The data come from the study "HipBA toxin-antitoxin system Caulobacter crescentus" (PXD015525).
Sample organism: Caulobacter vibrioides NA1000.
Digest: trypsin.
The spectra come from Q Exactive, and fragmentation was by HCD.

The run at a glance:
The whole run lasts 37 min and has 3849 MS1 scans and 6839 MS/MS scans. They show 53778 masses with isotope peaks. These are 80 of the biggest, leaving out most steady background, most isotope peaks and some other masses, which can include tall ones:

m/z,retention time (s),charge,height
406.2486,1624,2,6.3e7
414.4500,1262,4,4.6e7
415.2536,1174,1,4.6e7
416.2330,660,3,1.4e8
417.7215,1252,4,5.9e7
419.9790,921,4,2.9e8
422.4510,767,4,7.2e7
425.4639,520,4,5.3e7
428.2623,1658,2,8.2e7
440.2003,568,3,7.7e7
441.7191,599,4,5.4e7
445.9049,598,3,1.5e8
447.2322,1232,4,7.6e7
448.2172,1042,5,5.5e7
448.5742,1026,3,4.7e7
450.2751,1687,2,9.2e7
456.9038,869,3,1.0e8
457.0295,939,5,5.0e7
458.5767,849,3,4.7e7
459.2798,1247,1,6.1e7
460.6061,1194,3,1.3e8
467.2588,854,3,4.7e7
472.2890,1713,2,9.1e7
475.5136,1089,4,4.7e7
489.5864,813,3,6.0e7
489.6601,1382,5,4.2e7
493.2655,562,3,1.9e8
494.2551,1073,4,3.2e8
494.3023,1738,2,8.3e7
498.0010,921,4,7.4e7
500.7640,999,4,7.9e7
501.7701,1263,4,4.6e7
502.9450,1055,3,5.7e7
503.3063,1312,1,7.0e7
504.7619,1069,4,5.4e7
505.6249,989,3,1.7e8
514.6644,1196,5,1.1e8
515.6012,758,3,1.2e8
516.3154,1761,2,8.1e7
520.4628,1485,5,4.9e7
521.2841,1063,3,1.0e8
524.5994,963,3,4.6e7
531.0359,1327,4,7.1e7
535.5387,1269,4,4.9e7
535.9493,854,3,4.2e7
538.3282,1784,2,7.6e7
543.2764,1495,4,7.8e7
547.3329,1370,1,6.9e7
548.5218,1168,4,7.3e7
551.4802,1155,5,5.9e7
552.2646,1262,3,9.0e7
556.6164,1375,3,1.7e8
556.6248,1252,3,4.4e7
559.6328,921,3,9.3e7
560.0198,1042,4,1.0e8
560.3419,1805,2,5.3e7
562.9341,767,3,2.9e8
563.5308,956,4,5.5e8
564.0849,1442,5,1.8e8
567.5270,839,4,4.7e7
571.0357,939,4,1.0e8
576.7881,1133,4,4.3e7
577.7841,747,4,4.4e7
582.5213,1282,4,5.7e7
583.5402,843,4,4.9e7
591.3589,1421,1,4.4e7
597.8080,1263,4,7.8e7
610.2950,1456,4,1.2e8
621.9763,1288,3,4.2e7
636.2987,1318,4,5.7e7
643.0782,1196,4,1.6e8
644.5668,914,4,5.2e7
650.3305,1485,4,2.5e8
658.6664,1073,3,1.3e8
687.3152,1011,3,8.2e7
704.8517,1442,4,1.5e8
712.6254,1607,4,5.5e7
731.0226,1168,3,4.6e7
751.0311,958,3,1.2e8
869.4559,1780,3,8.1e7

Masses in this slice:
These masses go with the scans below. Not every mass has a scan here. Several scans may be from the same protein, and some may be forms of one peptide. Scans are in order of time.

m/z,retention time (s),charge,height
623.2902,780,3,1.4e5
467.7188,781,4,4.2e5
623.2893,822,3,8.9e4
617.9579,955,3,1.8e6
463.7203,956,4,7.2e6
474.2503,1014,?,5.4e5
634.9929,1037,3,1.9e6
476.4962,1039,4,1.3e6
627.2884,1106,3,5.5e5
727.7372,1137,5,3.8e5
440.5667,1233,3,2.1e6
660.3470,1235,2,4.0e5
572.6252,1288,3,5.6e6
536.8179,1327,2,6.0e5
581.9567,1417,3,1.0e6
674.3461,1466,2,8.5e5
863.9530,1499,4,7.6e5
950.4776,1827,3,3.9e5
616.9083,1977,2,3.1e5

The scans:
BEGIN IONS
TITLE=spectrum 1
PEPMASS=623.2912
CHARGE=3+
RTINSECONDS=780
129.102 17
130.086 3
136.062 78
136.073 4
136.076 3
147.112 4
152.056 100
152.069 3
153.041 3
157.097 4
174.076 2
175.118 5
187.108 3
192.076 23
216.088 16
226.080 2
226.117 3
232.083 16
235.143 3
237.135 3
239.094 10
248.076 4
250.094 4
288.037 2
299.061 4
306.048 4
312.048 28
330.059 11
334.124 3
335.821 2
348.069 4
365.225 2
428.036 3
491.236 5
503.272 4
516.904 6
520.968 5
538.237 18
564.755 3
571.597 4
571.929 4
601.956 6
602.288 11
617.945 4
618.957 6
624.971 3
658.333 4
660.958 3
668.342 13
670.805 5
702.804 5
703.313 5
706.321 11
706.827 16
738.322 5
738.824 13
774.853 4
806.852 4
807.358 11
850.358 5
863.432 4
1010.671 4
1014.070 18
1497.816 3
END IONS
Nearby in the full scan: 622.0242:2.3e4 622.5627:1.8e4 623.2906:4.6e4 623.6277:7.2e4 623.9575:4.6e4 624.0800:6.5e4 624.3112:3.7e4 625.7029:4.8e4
Annotation: [(538.237, "y14(3+)"), (129.102, "a2"), (706.827, "y13-CH4SO(2+) M+1"), (602.288, "precursor-CH4SO(3+) M+1"), (706.321, "y13-CH4SO(2+)"), (601.956, "precursor-CH4SO(3+)"), (491.236, "y4"), (703.313, "y6"), (702.804, "y12(2+)"), (670.805, "y12-CH4SO(2+)"), (850.358, "y7"), (175.118, "y1"), (738.322, "y13(2+)"), (157.097, "b2"), (774.853, "y14-CH4SO(2+)"), (503.272, "b6-H2O"), (806.852, "y14(2+)")]
Proposed sequence: GVVHAGREPDM[Oxidation]PDNMAR (0.90)

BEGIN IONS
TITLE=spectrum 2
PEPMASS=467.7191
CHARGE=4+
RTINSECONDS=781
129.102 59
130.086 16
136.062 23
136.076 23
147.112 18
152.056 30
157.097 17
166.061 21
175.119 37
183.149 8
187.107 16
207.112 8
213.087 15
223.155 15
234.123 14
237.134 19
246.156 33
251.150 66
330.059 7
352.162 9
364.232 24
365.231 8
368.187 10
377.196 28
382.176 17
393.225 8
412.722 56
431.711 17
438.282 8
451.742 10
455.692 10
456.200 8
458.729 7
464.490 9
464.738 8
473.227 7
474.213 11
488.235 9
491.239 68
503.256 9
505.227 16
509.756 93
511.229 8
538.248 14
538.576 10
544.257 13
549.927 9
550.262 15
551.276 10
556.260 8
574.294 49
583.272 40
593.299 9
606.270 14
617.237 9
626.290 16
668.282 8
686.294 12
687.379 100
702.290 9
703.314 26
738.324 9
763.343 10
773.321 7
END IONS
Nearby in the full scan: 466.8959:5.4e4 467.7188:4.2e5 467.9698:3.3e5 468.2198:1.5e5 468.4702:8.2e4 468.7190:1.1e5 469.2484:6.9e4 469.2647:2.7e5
The same neutral mass as scan 1, at another charge and at about the same time. Recurring here: scan 1's b2, y1, y4, y6 and y13(2+).
Annotation: [(509.756, "b10(2+)"), (491.239, "y4"), (129.102, "a2"), (583.272, "b11(2+)"), (175.119, "y1"), (246.156, "y2"), (377.196, "y3"), (703.314, "y6"), (157.097, "b2"), (606.270, "y5"), (686.294, "y6-NH3"), (474.213, "y4-NH3"), (352.162, "y6(2+)"), (738.324, "y13(2+)"), (393.225, "b4"), (365.231, "a4"), (473.227, "y4-H2O")]
Proposed sequence: GVVHAGREPDM[Oxidation]PDNMAR (0.99)

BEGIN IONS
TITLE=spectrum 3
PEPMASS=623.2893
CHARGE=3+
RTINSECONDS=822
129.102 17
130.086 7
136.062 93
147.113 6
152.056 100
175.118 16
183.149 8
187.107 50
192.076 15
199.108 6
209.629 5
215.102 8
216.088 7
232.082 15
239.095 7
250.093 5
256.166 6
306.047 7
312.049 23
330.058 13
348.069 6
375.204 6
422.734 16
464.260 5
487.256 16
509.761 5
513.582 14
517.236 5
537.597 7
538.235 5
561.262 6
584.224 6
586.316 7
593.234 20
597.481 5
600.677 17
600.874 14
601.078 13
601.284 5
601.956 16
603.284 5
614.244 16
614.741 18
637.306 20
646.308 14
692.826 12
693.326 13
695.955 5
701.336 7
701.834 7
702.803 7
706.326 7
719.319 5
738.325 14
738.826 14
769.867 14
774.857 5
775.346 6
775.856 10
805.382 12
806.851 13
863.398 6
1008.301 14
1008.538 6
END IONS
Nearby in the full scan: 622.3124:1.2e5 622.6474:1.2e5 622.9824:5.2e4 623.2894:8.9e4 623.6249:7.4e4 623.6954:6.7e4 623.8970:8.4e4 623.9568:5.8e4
Same precursor as scan 1. A modification may sit on another residue here, which would move the fragments between the two sites. Shared peaks include scan 1's y1, y12(2+), y14(2+) and y14(3+).
Annotation: [(129.102, "a2"), (601.956, "precursor-CH4SO(3+)"), (175.118, "y1"), (806.851, "y14(2+)"), (702.803, "y12(2+)"), (256.166, "b3"), (464.260, "b5"), (719.319, "y6"), (509.761, "b10(2+)"), (538.235, "y14(3+)"), (774.857, "y14-CH4SO(2+)")]
Proposed sequence: GVVHAGREPDMPDNM[Oxidation]AR (0.80) or GVVHAGREPDM[Oxidation]PDNMAR (0.10)
Too few site-determining ions to place the modification firmly.

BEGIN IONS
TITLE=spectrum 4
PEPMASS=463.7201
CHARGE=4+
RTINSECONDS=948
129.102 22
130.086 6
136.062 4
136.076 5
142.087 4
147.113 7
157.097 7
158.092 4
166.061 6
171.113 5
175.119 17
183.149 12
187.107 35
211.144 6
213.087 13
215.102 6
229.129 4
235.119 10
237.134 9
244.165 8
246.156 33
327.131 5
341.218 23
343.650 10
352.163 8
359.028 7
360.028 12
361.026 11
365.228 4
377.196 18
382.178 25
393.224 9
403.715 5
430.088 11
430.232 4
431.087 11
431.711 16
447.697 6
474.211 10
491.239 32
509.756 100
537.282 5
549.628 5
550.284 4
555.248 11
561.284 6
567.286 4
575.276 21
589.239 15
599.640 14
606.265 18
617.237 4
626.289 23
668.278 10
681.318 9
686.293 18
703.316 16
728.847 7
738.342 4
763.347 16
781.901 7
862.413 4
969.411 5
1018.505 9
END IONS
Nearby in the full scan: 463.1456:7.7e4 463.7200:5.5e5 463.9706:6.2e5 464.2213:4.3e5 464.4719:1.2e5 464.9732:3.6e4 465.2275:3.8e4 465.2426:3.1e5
Relative to scan 2, the neutral mass is about 16.00 Da lighter. Recurring here: scan 2's b10(2+), y1, y2, y3, y4, y5, y6 and y6(2+). Moved by the same mass, divided by the ion's charge: that scan's b11(2+) to 575.276.
Annotation: [(509.756, "b10(2+)"), (246.156, "y2"), (491.239, "y4"), (129.102, "a2"), (575.276, "b11(2+)"), (686.293, "y6-NH3"), (377.196, "y3"), (606.265, "y5"), (175.119, "y1"), (703.316, "y6"), (589.239, "y5-NH3"), (213.087, "internal-PD"), (343.650, "y6-NH3(2+)"), (474.211, "y4-NH3"), (681.318, "b13(2+)"), (1018.505, "b10"), (237.134, "internal-VH"), (393.224, "b4"), (352.163, "y6(2+)"), (157.097, "b2"), (327.131, "internal-PDN"), (403.715, "b8(2+)"), (365.228, "a4"), (158.092, "y1-NH3"), (738.342, "b14(2+)"), (229.129, "y2-NH3")]
Proposed sequence: GVVHAGREPDMPDNMAR (0.99)

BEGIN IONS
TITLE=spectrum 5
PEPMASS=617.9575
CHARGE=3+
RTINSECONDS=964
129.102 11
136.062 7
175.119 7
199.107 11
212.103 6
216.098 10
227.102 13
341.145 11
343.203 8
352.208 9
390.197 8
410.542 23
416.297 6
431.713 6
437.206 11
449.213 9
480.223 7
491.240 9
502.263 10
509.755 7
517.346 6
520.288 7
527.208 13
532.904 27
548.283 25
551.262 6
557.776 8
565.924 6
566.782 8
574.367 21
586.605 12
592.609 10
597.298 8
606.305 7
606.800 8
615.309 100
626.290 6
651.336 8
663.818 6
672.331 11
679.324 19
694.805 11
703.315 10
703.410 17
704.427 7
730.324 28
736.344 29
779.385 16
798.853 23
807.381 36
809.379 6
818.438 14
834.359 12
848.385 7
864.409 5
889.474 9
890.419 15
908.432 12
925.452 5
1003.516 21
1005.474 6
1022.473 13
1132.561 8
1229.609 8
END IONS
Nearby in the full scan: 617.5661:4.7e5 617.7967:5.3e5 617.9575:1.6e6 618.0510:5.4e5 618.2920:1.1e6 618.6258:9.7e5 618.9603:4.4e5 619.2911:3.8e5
The same neutral mass as scan 4, in a different charge state and at about the same time. The peaks in common include scan 4's b10(2+), y1, y4 and y6.
Annotation: [(730.324, "y13(2+)"), (532.904, "y14(3+)"), (798.853, "y14(2+)"), (834.359, "y7"), (129.102, "a2"), (694.805, "y12(2+)"), (703.315, "y6"), (491.240, "y4"), (509.755, "b10(2+)"), (175.119, "y1"), (848.385, "y15(2+)"), (565.924, "y15(3+)")]
Proposed sequence: GVVHAGREPDMPDNMAR (0.99)

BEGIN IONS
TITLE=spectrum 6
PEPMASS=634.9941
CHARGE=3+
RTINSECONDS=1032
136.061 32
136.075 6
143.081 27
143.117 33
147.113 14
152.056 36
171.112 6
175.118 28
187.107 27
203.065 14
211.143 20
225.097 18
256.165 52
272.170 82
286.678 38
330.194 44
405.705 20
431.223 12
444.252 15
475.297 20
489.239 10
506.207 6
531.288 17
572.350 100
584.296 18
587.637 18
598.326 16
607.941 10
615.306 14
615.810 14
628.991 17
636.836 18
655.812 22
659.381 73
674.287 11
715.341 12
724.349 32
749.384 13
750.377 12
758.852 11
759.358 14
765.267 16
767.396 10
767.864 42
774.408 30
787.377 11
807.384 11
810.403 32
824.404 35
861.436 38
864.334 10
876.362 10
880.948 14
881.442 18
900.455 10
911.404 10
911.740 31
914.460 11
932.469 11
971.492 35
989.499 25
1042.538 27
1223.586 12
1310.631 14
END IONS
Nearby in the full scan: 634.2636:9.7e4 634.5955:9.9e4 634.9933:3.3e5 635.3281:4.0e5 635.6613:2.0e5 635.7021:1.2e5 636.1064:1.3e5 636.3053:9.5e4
Annotation: [(572.350, "y5"), (659.381, "y6"), (256.165, "b3"), (330.194, "y6(2+)"), (767.864, "y15(2+)"), (861.436, "y8"), (286.678, "y5(2+)"), (971.492, "b10"), (824.404, "y16(2+)"), (724.349, "y14(2+)"), (774.408, "y7"), (1042.538, "b11"), (143.081, "b2"), (989.499, "y10"), (655.812, "y13(2+)"), (475.297, "y4"), (225.097, "internal-SH"), (881.442, "y17(2+) M+1"), (587.637, "y17(3+)"), (628.991, "precursor-H2O(3+)"), (1310.631, "y13"), (147.113, "y1"), (759.358, "y15-NH3(2+)"), (203.065, "internal-SD"), (880.948, "y17(2+)"), (749.384, "b8-H2O"), (1223.586, "y12"), (715.341, "y14-H2O(2+)"), (431.223, "y8(2+)"), (914.460, "b9"), (932.469, "y9"), (758.852, "y15-H2O(2+)"), (767.396, "b8")]
Proposed sequence: AALLSHSSFGASDSPTARK (0.99)

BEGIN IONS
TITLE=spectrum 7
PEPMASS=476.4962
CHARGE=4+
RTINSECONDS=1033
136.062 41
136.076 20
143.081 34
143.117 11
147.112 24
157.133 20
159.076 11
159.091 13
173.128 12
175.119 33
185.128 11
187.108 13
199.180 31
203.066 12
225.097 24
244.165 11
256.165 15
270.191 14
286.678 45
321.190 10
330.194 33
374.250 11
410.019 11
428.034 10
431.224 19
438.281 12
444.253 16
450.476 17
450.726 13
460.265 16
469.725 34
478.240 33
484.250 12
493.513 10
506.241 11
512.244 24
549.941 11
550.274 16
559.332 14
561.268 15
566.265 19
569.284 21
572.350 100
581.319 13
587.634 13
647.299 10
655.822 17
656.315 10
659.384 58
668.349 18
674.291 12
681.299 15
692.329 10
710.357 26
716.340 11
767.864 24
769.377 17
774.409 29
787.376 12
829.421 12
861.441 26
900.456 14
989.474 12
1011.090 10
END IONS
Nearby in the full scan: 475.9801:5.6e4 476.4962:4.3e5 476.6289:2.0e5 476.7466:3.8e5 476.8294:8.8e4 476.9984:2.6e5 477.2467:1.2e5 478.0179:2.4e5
The same neutral mass as scan 6, in a different charge state and at about the same time. Recurring here: scan 6's y6, y6(2+), y7, y8, y8(2+), y13(2+), y15(2+) and y17(3+).
Annotation: [(572.350, "y5"), (659.384, "y6"), (286.678, "y5(2+)"), (143.081, "b2"), (330.194, "y6(2+)"), (774.409, "y7"), (861.441, "y8"), (767.864, "y15(2+)"), (512.244, "y15(3+)"), (225.097, "internal-SH"), (147.112, "y1"), (157.133, "internal-AL-CO"), (431.224, "y8(2+)"), (655.822, "y13(2+)"), (550.274, "y16(3+) M+1"), (256.165, "b3"), (587.634, "y17(3+)"), (203.066, "internal-SD"), (185.128, "internal-AL"), (374.250, "y3"), (549.941, "y16(3+)"), (159.076, "internal-AS"), (321.190, "y6-H2O(2+)"), (647.299, "y13-NH3(2+)")]
Proposed sequence: AALLSHSSFGASDSPTARK (0.99)

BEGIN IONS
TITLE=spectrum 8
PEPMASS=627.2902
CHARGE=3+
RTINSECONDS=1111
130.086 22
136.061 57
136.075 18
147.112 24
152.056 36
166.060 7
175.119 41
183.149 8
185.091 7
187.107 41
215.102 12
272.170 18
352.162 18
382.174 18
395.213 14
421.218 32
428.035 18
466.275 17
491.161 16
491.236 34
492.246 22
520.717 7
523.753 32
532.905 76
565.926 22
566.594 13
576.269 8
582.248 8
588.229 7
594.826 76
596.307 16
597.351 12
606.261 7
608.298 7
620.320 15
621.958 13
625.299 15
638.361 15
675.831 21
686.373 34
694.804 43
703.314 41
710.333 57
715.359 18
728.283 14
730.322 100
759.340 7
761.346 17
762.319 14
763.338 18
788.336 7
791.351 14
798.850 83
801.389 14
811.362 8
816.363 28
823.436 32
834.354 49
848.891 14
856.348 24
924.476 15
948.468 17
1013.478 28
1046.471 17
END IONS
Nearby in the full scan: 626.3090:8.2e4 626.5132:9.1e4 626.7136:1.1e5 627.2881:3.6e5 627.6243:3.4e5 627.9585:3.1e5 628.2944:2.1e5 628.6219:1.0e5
Compared with scan 4, this peptide measures about 28.00 Da heavier. Shared peaks include scan 4's y1, y4, y5, y6 and y6(2+). Shifted by that mass, divided by the ion's charge: scan 4's b2 to 185.091, b4 to 421.218, b10(2+) to 523.753.
Annotation: [(730.322, "y13(2+)"), (798.850, "y14(2+)"), (532.905, "y14(3+)"), (834.354, "y7"), (694.804, "y12(2+)"), (703.314, "y6"), (175.119, "y1"), (491.236, "y4"), (421.218, "b4"), (523.753, "b10(2+)"), (565.926, "y15(3+)"), (352.162, "y6(2+)"), (185.091, "b2"), (606.261, "y5")]
Proposed sequence: [Formyl]-GVVHAGREPDMPDNMAR (0.85) or none of these (0.15)

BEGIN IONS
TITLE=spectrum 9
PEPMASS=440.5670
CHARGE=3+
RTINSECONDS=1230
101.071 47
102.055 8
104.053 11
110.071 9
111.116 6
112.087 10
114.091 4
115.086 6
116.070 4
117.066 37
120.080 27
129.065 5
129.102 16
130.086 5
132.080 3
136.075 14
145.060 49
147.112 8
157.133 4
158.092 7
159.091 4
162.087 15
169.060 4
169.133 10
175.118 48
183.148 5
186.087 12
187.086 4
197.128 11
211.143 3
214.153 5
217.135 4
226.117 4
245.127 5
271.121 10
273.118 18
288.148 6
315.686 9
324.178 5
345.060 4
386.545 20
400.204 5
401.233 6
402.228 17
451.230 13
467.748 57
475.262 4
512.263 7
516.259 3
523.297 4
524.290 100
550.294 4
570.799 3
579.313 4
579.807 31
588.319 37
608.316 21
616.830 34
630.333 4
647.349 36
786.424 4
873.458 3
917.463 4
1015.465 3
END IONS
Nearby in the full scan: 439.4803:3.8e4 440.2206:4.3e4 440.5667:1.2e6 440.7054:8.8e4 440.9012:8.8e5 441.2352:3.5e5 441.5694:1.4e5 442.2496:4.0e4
Annotation: [(524.290, "y8(2+)"), (467.748, "y7(2+)"), (145.060, "b2"), (175.118, "y1"), (101.071, "immonium Q"), (588.319, "y9(2+)"), (117.066, "a2"), (647.349, "y5"), (616.830, "y10(2+)"), (579.807, "y9-NH3(2+)"), (120.080, "immonium F"), (608.316, "y10-NH3(2+)"), (273.118, "b3"), (402.228, "y6(2+)"), (451.230, "y3"), (186.087, "internal-GQ"), (197.128, "internal-PV"), (104.053, "immonium M"), (112.087, "immonium R-NH3"), (169.133, "internal-PV-CO"), (102.055, "immonium E"), (158.092, "y1-NH3"), (401.233, "internal-LMR"), (288.148, "internal-MR"), (324.178, "y5(2+)"), (245.127, "a3"), (917.463, "y7-NH3"), (226.117, "y3(2+)"), (550.294, "y4"), (786.424, "y6-NH3"), (579.313, "y9-H2O(2+)")]
Proposed sequence: SGQLMRPVFER (0.99)

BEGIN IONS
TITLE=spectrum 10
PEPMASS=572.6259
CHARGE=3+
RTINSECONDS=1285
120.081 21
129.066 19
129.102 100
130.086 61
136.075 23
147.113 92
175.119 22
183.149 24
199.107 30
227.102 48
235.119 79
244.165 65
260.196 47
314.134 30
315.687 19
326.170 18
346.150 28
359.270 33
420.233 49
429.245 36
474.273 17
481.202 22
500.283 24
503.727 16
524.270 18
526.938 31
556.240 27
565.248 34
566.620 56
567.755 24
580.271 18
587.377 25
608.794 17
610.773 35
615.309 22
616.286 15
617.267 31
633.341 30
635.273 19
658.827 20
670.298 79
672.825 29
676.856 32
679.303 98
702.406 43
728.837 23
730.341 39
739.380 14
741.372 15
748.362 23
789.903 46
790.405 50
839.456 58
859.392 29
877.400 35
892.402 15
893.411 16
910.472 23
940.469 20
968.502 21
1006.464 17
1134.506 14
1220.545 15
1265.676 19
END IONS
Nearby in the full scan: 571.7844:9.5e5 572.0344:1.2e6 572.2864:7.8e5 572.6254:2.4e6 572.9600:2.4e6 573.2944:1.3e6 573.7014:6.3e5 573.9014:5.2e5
Annotation: [(129.102, "y1-H2O"), (679.303, "b12(2+)"), (147.113, "y1"), (670.298, "b12-H2O(2+)"), (235.119, "b2"), (130.086, "y1-NH3"), (839.456, "y7"), (566.620, "precursor-H2O(3+)"), (790.405, "y14(2+) M+1"), (420.233, "y7(2+)"), (227.102, "internal-PE"), (260.196, "y2"), (789.903, "y14(2+)"), (702.406, "y6"), (877.400, "b8"), (565.248, "b10(2+)"), (676.856, "y12(2+)"), (526.938, "y14(3+)"), (617.267, "b6-H2O"), (199.107, "internal-PE-CO"), (314.134, "internal-PES"), (633.341, "y11(2+)"), (859.392, "b8-H2O"), (346.150, "b3-H2O"), (556.240, "b10-H2O(2+)"), (587.377, "y5"), (748.362, "b7"), (728.837, "b13(2+)"), (481.202, "internal-HDID"), (968.502, "y8"), (1265.676, "y11"), (635.273, "b6"), (741.372, "y13(2+)")]
Proposed sequence: HPESPSLEHDIDVLK (0.99)

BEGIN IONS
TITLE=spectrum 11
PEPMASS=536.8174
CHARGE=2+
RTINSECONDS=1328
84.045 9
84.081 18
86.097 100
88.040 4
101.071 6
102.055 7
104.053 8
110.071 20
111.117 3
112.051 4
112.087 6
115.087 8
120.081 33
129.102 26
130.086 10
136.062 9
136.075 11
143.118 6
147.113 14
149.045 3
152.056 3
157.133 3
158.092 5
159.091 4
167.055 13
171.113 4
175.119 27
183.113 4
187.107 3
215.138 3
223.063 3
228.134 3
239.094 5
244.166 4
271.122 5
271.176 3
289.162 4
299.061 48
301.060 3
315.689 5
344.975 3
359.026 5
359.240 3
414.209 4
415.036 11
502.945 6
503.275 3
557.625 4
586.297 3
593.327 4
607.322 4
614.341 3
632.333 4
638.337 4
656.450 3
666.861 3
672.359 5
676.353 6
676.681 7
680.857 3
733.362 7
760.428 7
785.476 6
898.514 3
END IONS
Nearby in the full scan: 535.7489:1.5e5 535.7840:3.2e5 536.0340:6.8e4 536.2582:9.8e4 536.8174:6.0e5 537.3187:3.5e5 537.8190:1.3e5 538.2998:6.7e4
Annotation: [(86.097, "immonium L/I"), (175.119, "y1"), (84.045, "immonium E-H2O"), (104.053, "immonium M"), (102.055, "immonium E"), (785.476, "y7"), (112.087, "immonium R-NH3"), (672.359, "b6"), (158.092, "y1-NH3"), (271.122, "b2-NH3"), (271.176, "y2-NH3"), (898.514, "b8"), (656.450, "y6")]
Proposed sequence: MREALALLR (0.60) or none of these (0.40)

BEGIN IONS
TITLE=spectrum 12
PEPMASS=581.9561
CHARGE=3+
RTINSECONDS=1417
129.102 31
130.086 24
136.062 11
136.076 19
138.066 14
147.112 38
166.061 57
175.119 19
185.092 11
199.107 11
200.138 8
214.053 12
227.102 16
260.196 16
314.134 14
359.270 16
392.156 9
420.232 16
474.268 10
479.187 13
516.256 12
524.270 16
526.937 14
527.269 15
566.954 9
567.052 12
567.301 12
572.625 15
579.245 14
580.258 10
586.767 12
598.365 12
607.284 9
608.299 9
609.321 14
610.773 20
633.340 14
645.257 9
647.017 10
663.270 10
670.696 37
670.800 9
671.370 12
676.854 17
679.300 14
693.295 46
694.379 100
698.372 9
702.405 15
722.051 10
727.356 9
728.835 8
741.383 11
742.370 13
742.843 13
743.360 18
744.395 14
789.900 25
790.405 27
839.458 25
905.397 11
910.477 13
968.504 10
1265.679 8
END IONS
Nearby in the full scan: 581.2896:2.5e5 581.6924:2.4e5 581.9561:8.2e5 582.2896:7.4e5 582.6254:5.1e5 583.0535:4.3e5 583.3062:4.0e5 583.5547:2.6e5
Against scan 10, the neutral mass is about 27.99 Da heavier. The peaks in common include that scan's y7(2+), y8, y11, y11(2+), y12(2+), y13(2+), y14(2+) and y14(3+). Moved by the same mass, divided by the ion's charge: scan 10's b6 to 663.270, b8 to 905.397, b10(2+) to 579.245, b12(2+) to 693.295, b13(2+) to 742.843.
Annotation: [(166.061, "b1"), (693.295, "b12(2+)"), (147.112, "y1"), (129.102, "y1-H2O"), (790.405, "y14(2+) M+1"), (789.900, "y14(2+)"), (839.458, "y7"), (130.086, "y1-NH3"), (676.854, "y12(2+)"), (420.232, "y7(2+)"), (260.196, "y2"), (702.405, "y6"), (527.269, "y14(3+) M+1"), (679.300, "internal-PSLEHD"), (314.134, "internal-PES"), (526.937, "y14(3+)"), (138.066, "a1"), (633.340, "y11(2+)"), (579.245, "b10(2+)"), (479.187, "b4"), (742.843, "b13(2+)"), (741.383, "y13(2+)"), (905.397, "b8"), (968.504, "y8"), (663.270, "b6"), (392.156, "b3"), (645.257, "b6-H2O"), (1265.679, "y11")]
Proposed sequence: [Formyl]-HPESPSLEHDIDVLK (0.90)

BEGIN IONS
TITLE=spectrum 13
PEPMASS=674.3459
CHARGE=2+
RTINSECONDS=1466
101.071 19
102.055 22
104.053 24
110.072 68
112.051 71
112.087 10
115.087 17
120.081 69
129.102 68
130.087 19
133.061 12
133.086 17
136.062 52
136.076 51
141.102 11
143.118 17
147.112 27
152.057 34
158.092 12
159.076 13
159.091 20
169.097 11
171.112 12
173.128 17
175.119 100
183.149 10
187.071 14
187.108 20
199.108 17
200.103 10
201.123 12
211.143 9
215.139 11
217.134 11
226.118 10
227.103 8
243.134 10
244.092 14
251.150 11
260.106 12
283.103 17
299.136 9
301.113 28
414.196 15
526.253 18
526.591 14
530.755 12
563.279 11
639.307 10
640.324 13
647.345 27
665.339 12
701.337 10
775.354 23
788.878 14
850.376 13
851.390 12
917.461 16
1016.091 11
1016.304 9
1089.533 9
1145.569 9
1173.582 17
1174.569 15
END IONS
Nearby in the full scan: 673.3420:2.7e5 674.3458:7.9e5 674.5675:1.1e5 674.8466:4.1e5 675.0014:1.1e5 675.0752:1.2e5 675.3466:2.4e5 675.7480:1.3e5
Annotation: [(175.119, "y1"), (120.081, "immonium F"), (301.113, "b3"), (647.345, "y5"), (104.053, "immonium M"), (102.055, "immonium E"), (101.071, "immonium Q"), (283.103, "b3-H2O"), (1173.582, "b10"), (917.461, "y7-NH3"), (414.196, "b4"), (158.092, "y1-NH3"), (665.339, "precursor-H2O(2+)"), (112.087, "immonium R-NH3"), (701.337, "b6"), (1145.569, "a10")]
Proposed sequence: [Formyl]-SGQLMRPVFER (0.35) or none of these (0.65)

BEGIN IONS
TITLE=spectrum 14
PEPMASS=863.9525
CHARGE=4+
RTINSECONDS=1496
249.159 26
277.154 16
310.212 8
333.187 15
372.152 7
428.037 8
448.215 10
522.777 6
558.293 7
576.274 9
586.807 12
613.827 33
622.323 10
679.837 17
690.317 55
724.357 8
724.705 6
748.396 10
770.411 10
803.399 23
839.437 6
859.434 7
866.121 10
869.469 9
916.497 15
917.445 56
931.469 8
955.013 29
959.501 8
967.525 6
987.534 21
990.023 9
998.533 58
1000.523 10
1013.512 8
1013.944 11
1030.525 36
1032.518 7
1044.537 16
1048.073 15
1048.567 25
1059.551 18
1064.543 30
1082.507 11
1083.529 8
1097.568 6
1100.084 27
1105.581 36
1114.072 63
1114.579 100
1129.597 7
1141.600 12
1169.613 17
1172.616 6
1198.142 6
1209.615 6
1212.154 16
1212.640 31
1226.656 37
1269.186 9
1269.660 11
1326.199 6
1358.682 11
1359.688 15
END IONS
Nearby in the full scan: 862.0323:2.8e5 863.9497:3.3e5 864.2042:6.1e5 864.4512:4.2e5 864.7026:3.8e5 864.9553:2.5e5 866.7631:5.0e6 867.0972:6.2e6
Annotation: [(1114.579, "b23(2+) M+1"), (1114.072, "b23(2+)"), (998.533, "y19(2+)"), (917.445, "y8"), (690.317, "y6"), (1226.656, "y11"), (1030.525, "y9"), (1105.581, "y21(2+)"), (613.827, "y11(2+)"), (1064.543, "b22(2+)"), (955.013, "y18(2+)"), (249.159, "a2"), (1048.567, "y20(2+) M+1"), (803.399, "y7"), (987.534, "b9"), (1059.551, "y32(3+)"), (679.837, "b14(2+)"), (1169.613, "y23(2+)"), (1044.537, "b10"), (277.154, "b2"), (1212.154, "b25(2+)"), (333.187, "y3"), (1048.073, "y20(2+)"), (1359.688, "b14 M+1"), (916.497, "b8"), (586.807, "b12(2+)"), (1358.682, "b14"), (1000.523, "b20(2+)"), (448.215, "y4"), (622.323, "b13(2+)"), (748.396, "b6"), (990.023, "y19-NH3(2+)"), (576.274, "y5"), (1013.512, "y9-NH3"), (310.212, "internal-PVI"), (1129.597, "y10"), (558.293, "b11(2+)"), (522.777, "b10(2+)"), (1209.615, "y11-NH3"), (1097.568, "b11-H2O"), (1172.616, "b12")]
Proposed sequence: IYVDRTPAAGAGADVSGIERAGVPVINLNQDASR (0.99)

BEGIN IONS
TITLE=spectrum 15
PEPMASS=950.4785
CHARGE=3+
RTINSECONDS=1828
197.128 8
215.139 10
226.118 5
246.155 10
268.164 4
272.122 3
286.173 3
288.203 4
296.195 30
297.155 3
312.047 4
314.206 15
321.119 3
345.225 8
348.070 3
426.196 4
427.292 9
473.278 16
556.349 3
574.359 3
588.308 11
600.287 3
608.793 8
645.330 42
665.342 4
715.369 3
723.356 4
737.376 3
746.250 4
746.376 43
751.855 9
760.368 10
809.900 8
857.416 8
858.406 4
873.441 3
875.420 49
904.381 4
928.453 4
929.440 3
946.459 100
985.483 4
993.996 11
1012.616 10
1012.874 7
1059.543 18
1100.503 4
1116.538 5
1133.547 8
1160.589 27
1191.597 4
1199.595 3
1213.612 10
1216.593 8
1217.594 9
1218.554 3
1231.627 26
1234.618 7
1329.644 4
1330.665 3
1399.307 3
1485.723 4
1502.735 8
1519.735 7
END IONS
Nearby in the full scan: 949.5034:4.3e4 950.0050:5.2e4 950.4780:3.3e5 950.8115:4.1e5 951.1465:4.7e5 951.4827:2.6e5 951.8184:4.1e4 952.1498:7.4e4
Annotation: [(946.459, "y9"), (875.420, "y8"), (746.376, "y7"), (645.330, "y6"), (296.195, "b3-H2O"), (1160.589, "y11"), (1231.627, "y12"), (1059.543, "y10"), (473.278, "y4"), (314.206, "b3"), (588.308, "y5"), (246.155, "y2"), (215.139, "b2"), (1213.612, "y12-H2O"), (1217.594, "b11-H2O M+1"), (427.292, "b4"), (345.225, "y3"), (1133.547, "b10"), (197.128, "b2-H2O"), (857.416, "y8-H2O"), (1502.735, "y15"), (1216.593, "b11-H2O"), (1519.735, "b14"), (928.453, "y9-H2O"), (1485.723, "y15-NH3"), (268.164, "internal-ATI-H2O"), (1330.665, "b12-NH3"), (556.349, "b5-H2O"), (272.122, "internal-DGV"), (929.440, "y9-NH3"), (574.359, "b5"), (286.173, "internal-ATI")]
Proposed sequence: LTVLFDDNNTTIDGVATIAETGDQVAR (0.99)

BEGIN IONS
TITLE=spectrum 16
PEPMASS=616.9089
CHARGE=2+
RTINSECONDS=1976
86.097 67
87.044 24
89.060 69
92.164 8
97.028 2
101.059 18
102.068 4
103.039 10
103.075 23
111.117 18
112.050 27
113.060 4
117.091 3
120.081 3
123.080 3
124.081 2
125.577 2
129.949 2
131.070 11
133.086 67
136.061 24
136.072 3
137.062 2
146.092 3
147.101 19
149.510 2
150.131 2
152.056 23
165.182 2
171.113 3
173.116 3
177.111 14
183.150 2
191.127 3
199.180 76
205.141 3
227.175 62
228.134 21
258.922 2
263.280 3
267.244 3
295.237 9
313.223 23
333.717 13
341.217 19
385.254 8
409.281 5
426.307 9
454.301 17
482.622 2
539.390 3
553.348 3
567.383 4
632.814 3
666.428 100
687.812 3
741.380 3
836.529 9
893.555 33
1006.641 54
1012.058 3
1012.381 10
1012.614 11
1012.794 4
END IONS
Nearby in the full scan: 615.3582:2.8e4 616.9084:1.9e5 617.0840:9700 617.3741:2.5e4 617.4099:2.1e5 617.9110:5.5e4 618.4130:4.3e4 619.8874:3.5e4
Annotation: [(666.428, "y6"), (199.180, "a2"), (86.097, "immonium L/I"), (227.175, "b2"), (1006.641, "y10"), (893.555, "y9"), (228.134, "internal-LGG"), (341.217, "internal-ILGG"), (454.301, "b5"), (333.717, "y6(2+)"), (426.307, "a5"), (836.529, "y8"), (385.254, "y3"), (567.383, "b6"), (171.113, "internal-LG"), (539.390, "a6")]
Proposed sequence: LILGGLPALPRL (0.99)

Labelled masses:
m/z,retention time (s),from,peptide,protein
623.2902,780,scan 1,GVVHAGREPDM[Oxidation]PDNMAR,NADP-dependent malic enzyme (A0A0H3CCV7)
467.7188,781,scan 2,GVVHAGREPDM[Oxidation]PDNMAR,NADP-dependent malic enzyme (A0A0H3CCV7)
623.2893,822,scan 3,GVVHAGREPDMPDNM[Oxidation]AR (site uncertain),NADP-dependent malic enzyme (A0A0H3CCV7)
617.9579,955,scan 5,GVVHAGREPDMPDNMAR,NADP-dependent malic enzyme (A0A0H3CCV7)
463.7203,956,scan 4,GVVHAGREPDMPDNMAR,NADP-dependent malic enzyme (A0A0H3CCV7)
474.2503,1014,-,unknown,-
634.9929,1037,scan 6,AALLSHSSFGASDSPTARK,NADP-dependent malic enzyme (A0A0H3CCV7)
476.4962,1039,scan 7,AALLSHSSFGASDSPTARK,NADP-dependent malic enzyme (A0A0H3CCV7)
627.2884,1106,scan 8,[Formyl]-GVVHAGREPDMPDNMAR,NADP-dependent malic enzyme (A0A0H3CCV7)
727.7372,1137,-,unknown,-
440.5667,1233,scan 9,SGQLMRPVFER,NADP-dependent malic enzyme (A0A0H3CCV7)
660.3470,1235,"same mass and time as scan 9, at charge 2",SGQLMRPVFER,NADP-dependent malic enzyme (A0A0H3CCV7)
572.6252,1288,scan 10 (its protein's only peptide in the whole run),HPESPSLEHDIDVLK,Methylenetetrahydrofolate reductase (A0A0H3C9A8) (rests on one peptide)
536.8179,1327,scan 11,MREALALLR (uncertain),"NADP-dependent malic enzyme (A0A0H3CCV7), if the peptide is right"
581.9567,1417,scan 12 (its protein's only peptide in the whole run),[Formyl]-HPESPSLEHDIDVLK,Methylenetetrahydrofolate reductase (A0A0H3C9A8) (rests on one peptide)
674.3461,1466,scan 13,[Formyl]-SGQLMRPVFER (only a guess),"NADP-dependent malic enzyme (A0A0H3CCV7), if the peptide is right"
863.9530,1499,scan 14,IYVDRTPAAGAGADVSGIERAGVPVINLNQDASR,Carboxypeptidase Q (A0A0H3CB13)
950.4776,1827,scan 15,LTVLFDDNNTTIDGVATIAETGDQVAR,Transketolase (A0A0H3CFS6)
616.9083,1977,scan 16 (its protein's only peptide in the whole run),LILGGLPALPRL,TetR-family transcriptional regulator (A0A0H3C7V1) (rests on one peptide)

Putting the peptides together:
- Scans 1, 2, 3, 4, 5, 6, 7, 8 and 9: 3 peptides of NADP-dependent malic enzyme (CCNA_02704, A0A0H3CCV7). These scans cover residues 223-239, 426-436 and 627-645 of its 758 residues. Scans 11 and 13 may belong here too.